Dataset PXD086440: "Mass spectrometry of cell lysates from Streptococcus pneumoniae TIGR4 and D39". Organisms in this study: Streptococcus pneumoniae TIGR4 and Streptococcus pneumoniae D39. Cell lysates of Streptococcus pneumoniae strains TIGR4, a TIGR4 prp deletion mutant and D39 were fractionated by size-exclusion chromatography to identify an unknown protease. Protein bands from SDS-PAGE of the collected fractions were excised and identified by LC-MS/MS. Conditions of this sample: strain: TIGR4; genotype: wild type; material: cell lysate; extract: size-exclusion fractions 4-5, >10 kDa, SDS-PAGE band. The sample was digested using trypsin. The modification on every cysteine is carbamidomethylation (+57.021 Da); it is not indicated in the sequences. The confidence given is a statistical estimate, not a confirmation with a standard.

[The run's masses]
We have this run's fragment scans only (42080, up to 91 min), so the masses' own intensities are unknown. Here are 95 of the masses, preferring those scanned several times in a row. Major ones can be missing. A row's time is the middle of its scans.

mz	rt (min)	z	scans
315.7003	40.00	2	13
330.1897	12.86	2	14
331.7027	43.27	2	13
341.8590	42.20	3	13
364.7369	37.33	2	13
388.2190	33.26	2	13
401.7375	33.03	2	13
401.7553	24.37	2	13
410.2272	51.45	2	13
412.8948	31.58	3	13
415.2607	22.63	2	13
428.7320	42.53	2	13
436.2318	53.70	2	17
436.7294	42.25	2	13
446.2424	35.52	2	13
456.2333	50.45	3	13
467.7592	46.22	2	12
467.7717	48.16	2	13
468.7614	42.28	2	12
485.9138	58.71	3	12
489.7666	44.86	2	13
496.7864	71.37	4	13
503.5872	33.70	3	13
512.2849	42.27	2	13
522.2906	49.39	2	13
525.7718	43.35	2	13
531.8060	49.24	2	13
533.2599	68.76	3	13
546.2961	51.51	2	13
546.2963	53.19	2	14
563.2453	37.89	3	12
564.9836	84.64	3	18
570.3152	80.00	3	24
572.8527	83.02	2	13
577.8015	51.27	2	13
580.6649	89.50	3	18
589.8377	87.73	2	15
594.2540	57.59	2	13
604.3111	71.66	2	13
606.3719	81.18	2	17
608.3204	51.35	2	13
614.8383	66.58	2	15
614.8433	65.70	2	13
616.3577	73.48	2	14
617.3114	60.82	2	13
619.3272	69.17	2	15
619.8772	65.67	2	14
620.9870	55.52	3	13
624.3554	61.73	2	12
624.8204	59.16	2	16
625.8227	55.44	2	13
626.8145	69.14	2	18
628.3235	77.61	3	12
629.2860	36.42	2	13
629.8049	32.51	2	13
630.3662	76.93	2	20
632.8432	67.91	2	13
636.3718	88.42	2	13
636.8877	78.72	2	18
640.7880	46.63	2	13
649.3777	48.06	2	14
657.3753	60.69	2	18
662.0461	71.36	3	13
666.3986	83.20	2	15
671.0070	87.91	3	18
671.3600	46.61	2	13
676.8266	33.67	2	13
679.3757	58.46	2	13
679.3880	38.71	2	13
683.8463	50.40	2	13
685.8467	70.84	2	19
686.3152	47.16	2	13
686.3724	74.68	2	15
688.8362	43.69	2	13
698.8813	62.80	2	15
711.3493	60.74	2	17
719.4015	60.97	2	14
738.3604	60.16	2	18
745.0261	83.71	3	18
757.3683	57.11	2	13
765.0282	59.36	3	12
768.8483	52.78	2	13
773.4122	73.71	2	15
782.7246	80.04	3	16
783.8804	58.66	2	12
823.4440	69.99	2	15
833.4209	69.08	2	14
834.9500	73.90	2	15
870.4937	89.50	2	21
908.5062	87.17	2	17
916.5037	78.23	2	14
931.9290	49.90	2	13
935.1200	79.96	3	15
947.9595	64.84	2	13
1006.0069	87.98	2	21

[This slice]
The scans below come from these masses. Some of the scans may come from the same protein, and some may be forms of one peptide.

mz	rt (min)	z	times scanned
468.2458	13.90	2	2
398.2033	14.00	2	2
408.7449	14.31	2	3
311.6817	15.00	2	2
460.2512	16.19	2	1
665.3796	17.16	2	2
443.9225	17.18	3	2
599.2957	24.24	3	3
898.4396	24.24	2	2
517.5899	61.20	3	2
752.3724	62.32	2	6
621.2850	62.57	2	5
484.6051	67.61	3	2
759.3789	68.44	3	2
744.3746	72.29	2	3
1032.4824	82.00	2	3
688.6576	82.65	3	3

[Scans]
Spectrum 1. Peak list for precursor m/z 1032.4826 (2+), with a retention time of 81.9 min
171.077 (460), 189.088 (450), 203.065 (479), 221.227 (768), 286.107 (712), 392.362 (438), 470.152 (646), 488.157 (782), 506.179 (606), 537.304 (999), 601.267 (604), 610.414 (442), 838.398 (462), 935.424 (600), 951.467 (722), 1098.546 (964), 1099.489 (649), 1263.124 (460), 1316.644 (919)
Ion assignments: y4 = 537.30 | y9 = 1098.55 | y11 +AF = 1316.64 | b2 +TS = 189.09 | b5 +DSD = 506.18 | b2-H2O = 171.08 | b3-H2O = 286.11 | b5-H2O = 488.16 | int SD = 203.07
Candidate peptides:
1) TSDSDLEAFFNSNVNYIK, probability 90%
Source protein: Valine--tRNA ligase (valS, Q97S45)

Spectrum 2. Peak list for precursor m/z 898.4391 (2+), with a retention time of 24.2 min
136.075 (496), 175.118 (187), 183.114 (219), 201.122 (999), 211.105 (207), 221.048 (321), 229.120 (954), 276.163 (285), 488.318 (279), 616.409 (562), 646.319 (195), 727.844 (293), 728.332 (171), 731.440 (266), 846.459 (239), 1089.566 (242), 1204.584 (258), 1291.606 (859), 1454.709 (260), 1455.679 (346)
Ion assignments: y1 +R = 175.12 | y2 +T = 276.16 | y4 +VI = 488.32 | y5 +K = 616.41 | y6 +D = 731.44 | y7 +D = 846.46 | y9 +NE = 1089.57 | y10 +D = 1204.58 | y11 +S = 1291.61 | y11^2+ = 646.32 | y12^2+ +Y = 727.84 | b2 +EV = 229.12 | b2-H2O = 211.11 | a2 = 201.12 | imm Y = 136.08
Candidate peptides:
1) EVLYSDNEDDKVITR, probability 99%
Source protein: Valine--tRNA ligase (valS, Q97S45)

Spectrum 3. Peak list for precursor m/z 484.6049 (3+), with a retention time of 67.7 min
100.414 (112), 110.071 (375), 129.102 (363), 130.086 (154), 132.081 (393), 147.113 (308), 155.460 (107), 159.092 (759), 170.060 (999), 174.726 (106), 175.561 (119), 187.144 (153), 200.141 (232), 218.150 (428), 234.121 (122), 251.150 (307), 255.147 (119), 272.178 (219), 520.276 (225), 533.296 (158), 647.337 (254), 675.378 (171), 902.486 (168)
Ion assignments: y1 +K = 147.11 | y2 +A = 218.15 | y6 = 675.38 | y8 +NL = 902.49 | y9^2+ +H = 520.28 | y1-H2O = 129.10 | y1-NH3 = 130.09 | y2-H2O = 200.14 | b5-NH3 = 647.34 | a2 = 272.18 | int LH = 251.15 | imm H = 110.07 | imm W = 159.09
Candidate peptides:
1) WILHNLNETIAK, probability 90%
Source protein: Valine--tRNA ligase (valS, Q97S45)

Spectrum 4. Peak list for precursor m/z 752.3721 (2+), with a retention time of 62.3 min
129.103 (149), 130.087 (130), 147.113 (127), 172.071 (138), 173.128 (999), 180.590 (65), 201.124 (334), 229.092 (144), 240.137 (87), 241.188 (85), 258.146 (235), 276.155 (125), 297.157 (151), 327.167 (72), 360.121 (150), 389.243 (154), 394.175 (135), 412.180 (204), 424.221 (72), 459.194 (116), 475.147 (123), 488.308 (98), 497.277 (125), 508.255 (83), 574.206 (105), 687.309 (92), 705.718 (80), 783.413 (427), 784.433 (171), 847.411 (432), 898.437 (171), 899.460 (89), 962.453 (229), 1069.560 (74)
Ion assignments: y1 +K = 147.11 | y2 +E = 276.16 | y3 +I = 389.24 | y4 +V = 488.31 | y7^2+ +PM(+15.99)D = 424.22 | y8 +D = 962.45 | b2 +SL = 201.12 | b3 +G = 258.15 | y1-H2O = 129.10 | y1-NH3 = 130.09 | b3-H2O = 240.14 | b5-NH3 = 412.18 | a2 = 173.13 | int GN = 172.07 | int GNG = 229.09 | int DPM(+15.99) = 360.12 | int PM(+15.99)DV = 459.19 | int DPM(+15.99)D = 475.15
Candidate peptides:
1) SLGNGIDPM(+15.99)DVIEK, probability 99%
Source protein: Valine--tRNA ligase (valS, Q97S45)

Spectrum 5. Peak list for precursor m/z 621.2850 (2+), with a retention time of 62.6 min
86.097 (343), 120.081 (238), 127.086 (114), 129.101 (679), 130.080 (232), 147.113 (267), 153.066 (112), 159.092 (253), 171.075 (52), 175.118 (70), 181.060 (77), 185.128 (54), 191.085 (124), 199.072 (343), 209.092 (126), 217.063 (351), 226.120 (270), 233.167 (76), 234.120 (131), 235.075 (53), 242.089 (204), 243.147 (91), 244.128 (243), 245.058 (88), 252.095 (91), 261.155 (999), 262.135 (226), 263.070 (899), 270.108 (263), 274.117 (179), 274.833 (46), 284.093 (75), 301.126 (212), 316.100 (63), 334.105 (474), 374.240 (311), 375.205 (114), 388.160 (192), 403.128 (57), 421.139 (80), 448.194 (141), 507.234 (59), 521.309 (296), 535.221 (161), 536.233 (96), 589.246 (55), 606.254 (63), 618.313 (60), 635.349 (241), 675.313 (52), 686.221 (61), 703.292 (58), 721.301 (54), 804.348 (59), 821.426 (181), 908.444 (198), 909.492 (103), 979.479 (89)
Ion assignments: y1 +K = 147.11 | y2 +N = 261.16 | y3 +I = 374.24 | y4 +F = 521.31 | y5 +N = 635.35 | y6 +W = 821.43 | b2 +M(+15.99)D = 263.07 | b3 +A = 334.11 | b4 +S = 421.14 | y1-H2O = 129.10 | y2-H2O = 243.15 | y2-NH3 = 244.13 | b2-CH4SO = 199.07 | b2-H2O = 245.06 | b3-CH4SO = 270.11 | b3-H2O = 316.10 | b4-H2O = 403.13 | a2 = 235.08 | int SW = 274.12 | int NFI = 375.21 | int SWN = 388.16 | int WNF = 448.19 | imm L/I = 86.10 | imm F = 120.08 | imm W = 159.09
Candidate peptides:
1) M(+15.99)DASWNFINK, probability 99%
Source protein: Valine--tRNA ligase (valS, Q97S45)

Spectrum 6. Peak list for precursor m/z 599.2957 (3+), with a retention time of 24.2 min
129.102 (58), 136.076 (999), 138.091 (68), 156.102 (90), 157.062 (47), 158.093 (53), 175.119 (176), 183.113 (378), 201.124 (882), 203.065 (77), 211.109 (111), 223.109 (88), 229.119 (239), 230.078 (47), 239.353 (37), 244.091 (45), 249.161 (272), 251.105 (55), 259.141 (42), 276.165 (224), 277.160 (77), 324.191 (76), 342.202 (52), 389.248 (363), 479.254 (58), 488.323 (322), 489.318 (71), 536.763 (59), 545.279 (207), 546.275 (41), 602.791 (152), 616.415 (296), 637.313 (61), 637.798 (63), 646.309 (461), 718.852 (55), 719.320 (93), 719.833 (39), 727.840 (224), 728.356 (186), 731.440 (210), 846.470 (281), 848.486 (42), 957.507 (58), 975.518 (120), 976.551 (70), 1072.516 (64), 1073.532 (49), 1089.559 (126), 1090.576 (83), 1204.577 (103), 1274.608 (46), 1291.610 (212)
The same neutral mass as scan 2, at another charge and at about the same time. Recurring here: scan 2's y5, y6, y7, y9, y10, y11, y11^2+ and y12^2+.
Ion assignments: y1 +R = 175.12 | y2 +T = 276.17 | y3 +I = 389.25 | y4 +V = 488.32 | y5 +K = 616.42 | y6 +D = 731.44 | y7 +D = 846.47 | y8 +E = 975.52 | y9 +N = 1089.56 | y9^2+ = 545.28 | y10 +D = 1204.58 | y10^2+ = 602.79 | y11 +S = 1291.61 | y11^2+ = 646.31 | y12^2+ +Y = 727.84 | b2 +EV = 229.12 | b3 +L = 342.20 | y1-NH3 = 158.09 | y2-NH3 = 259.14 | y8-H2O = 957.51 | y8-H2O^2+ = 479.25 | y9-NH3 = 1072.52 | y9-NH3^2+ = 536.76 | y11-H2O^2+ = 637.31 | y11-NH3^2+ = 637.80 | y12-NH3^2+ = 719.32 | b2-H2O = 211.11 | b3-H2O = 324.19 | a2 = 201.12 | int SD = 203.07 | int YS-CO = 223.11 | int DN = 230.08 | int NE = 244.09 | int YS = 251.11 | imm Y = 136.08
Candidate peptides:
1) EVLYSDNEDDKVITR, probability 99%
Source protein: Valine--tRNA ligase (valS, Q97S45)

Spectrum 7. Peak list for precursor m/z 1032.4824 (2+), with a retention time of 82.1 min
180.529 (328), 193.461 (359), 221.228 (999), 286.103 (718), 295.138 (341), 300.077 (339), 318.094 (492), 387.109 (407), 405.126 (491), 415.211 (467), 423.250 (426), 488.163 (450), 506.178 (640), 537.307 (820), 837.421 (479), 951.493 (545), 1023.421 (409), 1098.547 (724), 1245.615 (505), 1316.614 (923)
The same precursor as scan 1 and at about the same time. Recurring here: that scan's b5, y4 and y9.
Ion assignments: y4 = 537.31 | y8 = 951.49 | y9 +F = 1098.55 | y10 +F = 1245.62 | y14^2+ = 837.42 | b5 = 506.18 | b3-H2O = 286.10 | b5-H2O = 488.16 | int DSD = 318.09 | int SDSD = 405.13
Candidate peptides:
1) TSDSDLEAFFNSNVNYIK, probability 90%
Source protein: Valine--tRNA ligase (valS, Q97S45)

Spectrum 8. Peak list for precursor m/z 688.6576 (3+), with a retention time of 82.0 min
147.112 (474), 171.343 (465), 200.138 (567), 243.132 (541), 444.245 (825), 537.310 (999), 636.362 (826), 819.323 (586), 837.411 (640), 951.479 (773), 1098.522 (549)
The same neutral mass as scan 7, in a different charge state and at about the same time. The peaks in common include scan 7's y4, y8 and y14^2+.
Ion assignments: y1 +K = 147.11 | y4 +NYI = 537.31 | y5 +V = 636.36 | y8 +NSN = 951.48 | y14^2+ = 837.41 | b8 = 819.32 | int LE = 243.13
Candidate peptides:
1) TSDSDLEAFFNSNVNYIK, probability 90%
Source protein: Valine--tRNA ligase (valS, Q97S45)

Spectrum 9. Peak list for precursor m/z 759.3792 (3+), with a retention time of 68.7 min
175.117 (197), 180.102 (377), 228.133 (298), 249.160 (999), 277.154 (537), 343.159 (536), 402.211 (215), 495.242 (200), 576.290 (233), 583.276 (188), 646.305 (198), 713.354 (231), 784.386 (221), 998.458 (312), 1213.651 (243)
Ion assignments: y5 = 576.29 | y6 +H = 713.35 | y7 +A = 784.39 | b2 +YI = 277.15 | a2 = 249.16
Candidate peptides:
1) YILM(+15.99)NNEGLTLDVAHDNVTK, probability 60%
Source protein: Valine--tRNA ligase (valS, Q97S45), if the peptide is right

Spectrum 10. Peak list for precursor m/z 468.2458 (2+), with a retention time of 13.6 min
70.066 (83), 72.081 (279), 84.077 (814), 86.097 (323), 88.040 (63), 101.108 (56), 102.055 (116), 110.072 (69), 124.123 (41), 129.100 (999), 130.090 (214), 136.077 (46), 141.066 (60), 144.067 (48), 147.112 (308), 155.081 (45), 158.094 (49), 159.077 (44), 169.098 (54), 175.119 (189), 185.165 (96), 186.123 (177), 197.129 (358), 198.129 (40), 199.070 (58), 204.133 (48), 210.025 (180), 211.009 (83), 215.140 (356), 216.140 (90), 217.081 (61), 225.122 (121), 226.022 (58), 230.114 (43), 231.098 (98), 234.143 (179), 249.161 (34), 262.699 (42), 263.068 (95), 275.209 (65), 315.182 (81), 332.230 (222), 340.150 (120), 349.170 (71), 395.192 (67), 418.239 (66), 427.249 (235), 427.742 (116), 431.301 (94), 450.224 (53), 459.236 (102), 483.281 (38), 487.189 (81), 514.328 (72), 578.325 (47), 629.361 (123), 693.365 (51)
Ion assignments: y1 +K = 147.11 | y2 +K = 275.21 | y3 +G = 332.23 | y4 +V = 431.30 | y5 +M(+15.99) = 578.33 | y6 +D = 693.37 | b7^2+ = 395.19 | y6-CH4SO = 629.36 | b2-H2O = 225.12 | b3-H2O = 340.15 | b4-H2O = 487.19 | a1 = 102.06 | a2 = 215.14 | p-H2O^2+ = 459.24 | imm V = 72.08 | imm L/I = 86.10 | imm D = 88.04 | imm K = 101.11
Candidate peptides:
1) ELDM(+15.99)VGKK, probability 99%
Source protein: Valine--tRNA ligase (valS, Q97S45)

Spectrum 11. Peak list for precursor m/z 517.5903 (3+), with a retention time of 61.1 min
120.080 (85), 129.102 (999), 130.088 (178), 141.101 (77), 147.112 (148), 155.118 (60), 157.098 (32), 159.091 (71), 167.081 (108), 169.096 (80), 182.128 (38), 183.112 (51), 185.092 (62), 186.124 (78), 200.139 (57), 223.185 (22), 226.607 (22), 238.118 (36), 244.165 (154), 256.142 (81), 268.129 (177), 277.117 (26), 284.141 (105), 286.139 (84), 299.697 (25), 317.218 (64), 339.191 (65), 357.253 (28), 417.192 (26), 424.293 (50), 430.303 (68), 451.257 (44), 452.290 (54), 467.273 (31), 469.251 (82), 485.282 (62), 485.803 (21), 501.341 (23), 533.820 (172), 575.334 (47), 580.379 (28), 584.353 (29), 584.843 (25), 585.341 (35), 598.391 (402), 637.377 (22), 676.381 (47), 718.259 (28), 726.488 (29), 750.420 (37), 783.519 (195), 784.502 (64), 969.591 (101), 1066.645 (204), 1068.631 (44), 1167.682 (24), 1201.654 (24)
Ion assignments: none made
Candidate peptides: no peptide assigned
Some peaks fit a peptide that may have been co-isolated: KAPSTPWGKPALGLK, 3+, precursor 517.64. Ions: y1 = 147.11 | b2 = 200.14 | y3 = 317.22 | y4 = 430.30 | y5 = 501.34 | y6 = 598.39 | y7 = 726.49 | y9 = 969.59 | y10 = 1066.65 | y11 = 1167.68

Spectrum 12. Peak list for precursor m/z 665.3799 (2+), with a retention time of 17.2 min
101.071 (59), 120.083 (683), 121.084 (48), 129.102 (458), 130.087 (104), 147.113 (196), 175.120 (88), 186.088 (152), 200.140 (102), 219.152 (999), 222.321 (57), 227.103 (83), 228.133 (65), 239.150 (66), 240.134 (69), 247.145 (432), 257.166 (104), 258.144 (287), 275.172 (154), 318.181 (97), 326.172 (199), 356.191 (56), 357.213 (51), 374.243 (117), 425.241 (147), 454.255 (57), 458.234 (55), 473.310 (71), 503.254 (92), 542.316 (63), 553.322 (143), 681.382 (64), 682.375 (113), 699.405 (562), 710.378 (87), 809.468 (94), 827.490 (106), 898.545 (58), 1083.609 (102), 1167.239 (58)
Ion assignments: y1 +K = 147.11 | y2 +Q = 275.17 | y3 +V = 374.24 | y4 +V = 473.31 | y6 +PE = 699.41 | y7 +K = 827.49 | y8 +A = 898.55 | y10 +AN = 1083.61 | y10^2+ = 542.32 | b2 +FV = 247.15 | b3 +A = 318.18 | b5 +NA = 503.25 | y1-H2O = 129.10 | y1-NH3 = 130.09 | y2-NH3 = 258.14 | y3-NH3 = 357.21 | y6-H2O = 681.38 | y6-NH3 = 682.38 | b7-NH3^2+ = 356.19 | a2 = 219.15 | int AN = 186.09 | int AK = 200.14 | int PE = 227.10 | int VQ = 228.13 | int PEV = 326.17 | int PEVV = 425.24 | imm Q = 101.07 | imm F = 120.08
Candidate peptides:
1) FVANAKPEVVQK, probability 99%
Source protein: Valine--tRNA ligase (valS, Q97S45)

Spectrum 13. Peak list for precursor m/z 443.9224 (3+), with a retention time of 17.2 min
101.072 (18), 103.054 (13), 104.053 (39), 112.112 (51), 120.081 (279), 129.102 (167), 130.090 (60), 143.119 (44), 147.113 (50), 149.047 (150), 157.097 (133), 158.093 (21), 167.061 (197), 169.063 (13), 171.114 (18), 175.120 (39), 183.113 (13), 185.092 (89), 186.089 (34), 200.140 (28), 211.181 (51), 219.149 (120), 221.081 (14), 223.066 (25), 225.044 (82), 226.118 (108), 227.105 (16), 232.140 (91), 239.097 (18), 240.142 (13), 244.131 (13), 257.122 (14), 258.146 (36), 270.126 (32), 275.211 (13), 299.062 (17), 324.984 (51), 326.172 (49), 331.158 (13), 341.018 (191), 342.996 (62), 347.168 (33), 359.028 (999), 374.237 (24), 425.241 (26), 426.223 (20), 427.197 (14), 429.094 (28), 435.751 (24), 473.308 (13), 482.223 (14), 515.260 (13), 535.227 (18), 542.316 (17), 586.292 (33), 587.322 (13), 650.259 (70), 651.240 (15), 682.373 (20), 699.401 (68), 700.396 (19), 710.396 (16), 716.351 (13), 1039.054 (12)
Same neutral mass as scan 12, at another charge and at about the same time. Recurring here: that scan's y1, y3, y4, y6 and y10^2+.
Ion assignments: y1 +K = 147.11 | y3 +VQ = 374.24 | y4 +V = 473.31 | y6 +PE = 699.40 | y10^2+ = 542.32 | y1-H2O = 129.10 | y2-NH3 = 258.15 | y6-NH3 = 682.37 | b7-H2O = 710.40 | a2 = 219.15 | imm Q = 101.07 | imm F = 120.08
Candidate peptides:
1) FVANAKPEVVQK, probability 90%
Source protein: Valine--tRNA ligase (valS, Q97S45)

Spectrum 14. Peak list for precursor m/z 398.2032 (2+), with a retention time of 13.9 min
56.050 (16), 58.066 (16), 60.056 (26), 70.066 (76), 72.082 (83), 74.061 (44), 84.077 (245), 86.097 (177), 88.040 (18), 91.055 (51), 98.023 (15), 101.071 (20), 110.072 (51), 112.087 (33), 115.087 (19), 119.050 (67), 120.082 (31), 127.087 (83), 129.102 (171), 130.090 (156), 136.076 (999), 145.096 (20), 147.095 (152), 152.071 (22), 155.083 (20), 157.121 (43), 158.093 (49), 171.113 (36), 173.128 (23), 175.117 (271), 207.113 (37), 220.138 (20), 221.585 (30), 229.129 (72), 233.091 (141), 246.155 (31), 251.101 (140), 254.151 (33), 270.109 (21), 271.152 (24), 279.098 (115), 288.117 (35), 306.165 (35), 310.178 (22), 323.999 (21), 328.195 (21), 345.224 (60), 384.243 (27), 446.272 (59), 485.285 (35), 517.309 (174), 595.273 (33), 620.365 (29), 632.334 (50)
Ion assignments: y1 +R = 175.12 | y2 +A = 246.16 | y3 +V = 345.22 | y4 +T = 446.27 | y5 +A = 517.31 | y6 +D = 632.33 | b2 +YD = 279.10 | y1-NH3 = 158.09 | y2-NH3 = 229.13 | y3-NH3 = 328.20 | a2 = 251.10 | int VA = 171.11 | int DAT-H2O = 270.11 | int DAT = 288.12 | imm V = 72.08 | imm T = 74.06 | imm D = 88.04 | imm R-NH3 = 112.09 | imm Y = 136.08
Candidate peptides:
1) YDATVAR, probability 99%
Source protein: Valine--tRNA ligase (valS, Q97S45)

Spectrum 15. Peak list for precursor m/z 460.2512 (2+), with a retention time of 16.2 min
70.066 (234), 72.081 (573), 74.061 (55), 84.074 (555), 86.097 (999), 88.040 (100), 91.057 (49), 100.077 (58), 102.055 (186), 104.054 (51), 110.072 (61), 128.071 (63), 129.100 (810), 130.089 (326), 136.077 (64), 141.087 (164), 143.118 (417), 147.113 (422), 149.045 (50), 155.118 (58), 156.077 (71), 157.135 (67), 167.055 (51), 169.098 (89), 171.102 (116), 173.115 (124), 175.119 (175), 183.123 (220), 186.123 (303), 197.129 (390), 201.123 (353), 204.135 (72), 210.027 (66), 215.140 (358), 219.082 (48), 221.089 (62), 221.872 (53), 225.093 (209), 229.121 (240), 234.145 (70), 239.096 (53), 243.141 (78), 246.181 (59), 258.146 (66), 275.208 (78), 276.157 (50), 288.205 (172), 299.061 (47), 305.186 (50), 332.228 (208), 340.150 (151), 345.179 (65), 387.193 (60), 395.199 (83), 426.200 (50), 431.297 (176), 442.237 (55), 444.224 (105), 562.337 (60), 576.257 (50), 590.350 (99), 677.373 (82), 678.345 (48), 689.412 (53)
Relative to scan 10, this peptide measures about 15.99 Da lighter. Recurring here: that scan's y1, y2, y3 and y4. Moved by the same mass, divided by the ion's charge: scan 10's b7^2+ to 387.19, y5 to 562.34.
Ion assignments: y1 +K = 147.11 | y2 +K = 275.21 | y3 +G = 332.23 | y4 +V = 431.30 | y5 +M = 562.34 | b7^2+ = 387.19 | b3-H2O = 340.15 | a1 = 102.06 | a2 = 215.14 | imm V = 72.08 | imm L/I = 86.10 | imm D = 88.04 | imm M = 104.05
Candidate peptides:
1) ELDMVGKK, probability 99%
Source protein: Valine--tRNA ligase (valS, Q97S45)

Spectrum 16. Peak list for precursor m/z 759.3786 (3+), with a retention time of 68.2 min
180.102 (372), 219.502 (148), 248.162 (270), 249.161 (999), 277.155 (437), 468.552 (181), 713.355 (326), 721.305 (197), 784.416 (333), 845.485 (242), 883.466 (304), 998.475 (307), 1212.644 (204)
Ion assignments: y2 +TK = 248.16 | y6 = 713.36 | y8 +VA = 883.47 | y9 +D = 998.48 | y11 +TL = 1212.64 | b2 +YI = 277.16 | a2 = 249.16
Candidate peptides:
1) YILM(+15.99)NNEGLTLDVAHDNVTK, probability 90%
Source protein: Valine--tRNA ligase (valS, Q97S45)

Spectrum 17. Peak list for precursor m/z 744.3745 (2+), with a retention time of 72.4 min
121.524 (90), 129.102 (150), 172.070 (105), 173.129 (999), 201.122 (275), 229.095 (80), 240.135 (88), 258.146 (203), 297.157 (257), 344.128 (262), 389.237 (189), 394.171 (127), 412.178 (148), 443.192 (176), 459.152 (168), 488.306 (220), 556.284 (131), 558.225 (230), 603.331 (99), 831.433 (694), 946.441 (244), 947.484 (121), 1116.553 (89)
Against scan 4, this peptide measures about 16.00 Da lighter. The peaks in common include scan 4's b2, b3, y3 and y4. Shifted by that mass: scan 4's y8 to 946.44.
Ion assignments: y3 +IEK = 389.24 | y4 +V = 488.31 | y5 +D = 603.33 | y7 +PM = 831.43 | y8 +D = 946.44 | y10 +GI = 1116.55 | b2 +SL = 201.12 | b3 +G = 258.15 | y1-H2O = 129.10 | b3-H2O = 240.14 | b5-NH3 = 412.18 | a2 = 173.13 | int GN = 172.07 | int DPM = 344.13 | int PMDV = 443.19 | int DPMD = 459.15
Candidate peptides:
1) SLGNGIDPMDVIEK, probability 99%
Source protein: Valine--tRNA ligase (valS, Q97S45)

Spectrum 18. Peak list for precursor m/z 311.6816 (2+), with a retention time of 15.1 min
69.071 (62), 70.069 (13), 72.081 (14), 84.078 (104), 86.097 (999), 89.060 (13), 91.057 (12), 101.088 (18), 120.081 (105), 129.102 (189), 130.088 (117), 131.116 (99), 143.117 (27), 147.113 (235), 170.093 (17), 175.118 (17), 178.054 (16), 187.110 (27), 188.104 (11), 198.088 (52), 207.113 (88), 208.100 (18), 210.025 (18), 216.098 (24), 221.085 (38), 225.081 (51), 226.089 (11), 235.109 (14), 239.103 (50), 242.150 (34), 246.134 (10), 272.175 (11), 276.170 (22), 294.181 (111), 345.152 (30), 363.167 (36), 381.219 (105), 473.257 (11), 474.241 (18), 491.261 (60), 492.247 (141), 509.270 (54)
Ion assignments: none made
Candidate peptides: no confident match

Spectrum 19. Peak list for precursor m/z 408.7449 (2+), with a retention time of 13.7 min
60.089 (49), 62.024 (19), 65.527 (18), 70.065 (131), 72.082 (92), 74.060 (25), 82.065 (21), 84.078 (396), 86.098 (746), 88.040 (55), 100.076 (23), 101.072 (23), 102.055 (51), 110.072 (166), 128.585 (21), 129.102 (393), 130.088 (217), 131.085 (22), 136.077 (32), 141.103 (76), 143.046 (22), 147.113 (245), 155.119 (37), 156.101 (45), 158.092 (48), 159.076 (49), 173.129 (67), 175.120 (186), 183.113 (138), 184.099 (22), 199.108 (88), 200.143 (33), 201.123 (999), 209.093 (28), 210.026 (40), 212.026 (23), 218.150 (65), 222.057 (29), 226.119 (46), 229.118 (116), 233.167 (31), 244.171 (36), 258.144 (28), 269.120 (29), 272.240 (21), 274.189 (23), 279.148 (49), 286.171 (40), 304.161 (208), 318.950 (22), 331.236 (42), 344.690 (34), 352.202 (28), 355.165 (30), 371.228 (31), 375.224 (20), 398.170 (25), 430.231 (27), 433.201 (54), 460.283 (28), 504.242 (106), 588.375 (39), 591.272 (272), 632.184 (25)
Ion assignments: y1 +K = 147.11 | y2 +A = 218.15 | y3 +L = 331.24 | y4 +E = 460.28 | y5 +K = 588.38 | y6^2+ +D = 352.20 | b2 +LD = 229.12 | y1-H2O = 129.10 | y1-NH3 = 130.09 | y5-NH3^2+ = 286.17 | a2 = 201.12 | int KE = 258.14 | int KEL = 371.23 | imm L/I = 86.10 | imm D = 88.04 | imm E = 102.06
Candidate peptides:
1) LDKELAK, probability 95%
Source protein: Valine--tRNA ligase (valS, Q97S45)

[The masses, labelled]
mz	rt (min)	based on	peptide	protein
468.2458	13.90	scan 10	ELDM(+15.99)VGKK	valS
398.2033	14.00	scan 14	YDATVAR	valS
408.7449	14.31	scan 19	LDKELAK	valS
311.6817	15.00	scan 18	not assigned	-
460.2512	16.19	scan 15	ELDMVGKK	valS
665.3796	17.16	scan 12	FVANAKPEVVQK	valS
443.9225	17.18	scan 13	FVANAKPEVVQK	valS
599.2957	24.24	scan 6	EVLYSDNEDDKVITR	valS
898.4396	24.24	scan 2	EVLYSDNEDDKVITR	valS
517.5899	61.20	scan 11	not assigned	-
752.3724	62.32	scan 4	SLGNGIDPM(+15.99)DVIEK	valS
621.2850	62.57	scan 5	M(+15.99)DASWNFINK	valS
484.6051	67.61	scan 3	WILHNLNETIAK	valS
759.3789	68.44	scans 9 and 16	YILM(+15.99)NNEGLTLDVAHDNVTK	valS
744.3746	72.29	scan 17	SLGNGIDPMDVIEK	valS
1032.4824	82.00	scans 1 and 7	TSDSDLEAFFNSNVNYIK	valS
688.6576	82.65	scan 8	TSDSDLEAFFNSNVNYIK	valS

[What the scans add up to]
- Scans 1, 2, 3, 4, 5, 6, 7, 8, 10, 12, 13, 14, 15, 16, 17 and 19: 10 peptides of Valine--tRNA ligase (valS, Q97S45). These scans cover residues 524-537, 564-573, 580-599, 612-623, 658-672, 758-775, 822-828, 832-839, 845-856 and 868-874 of its 883 residues. Scan 9 may belong here too.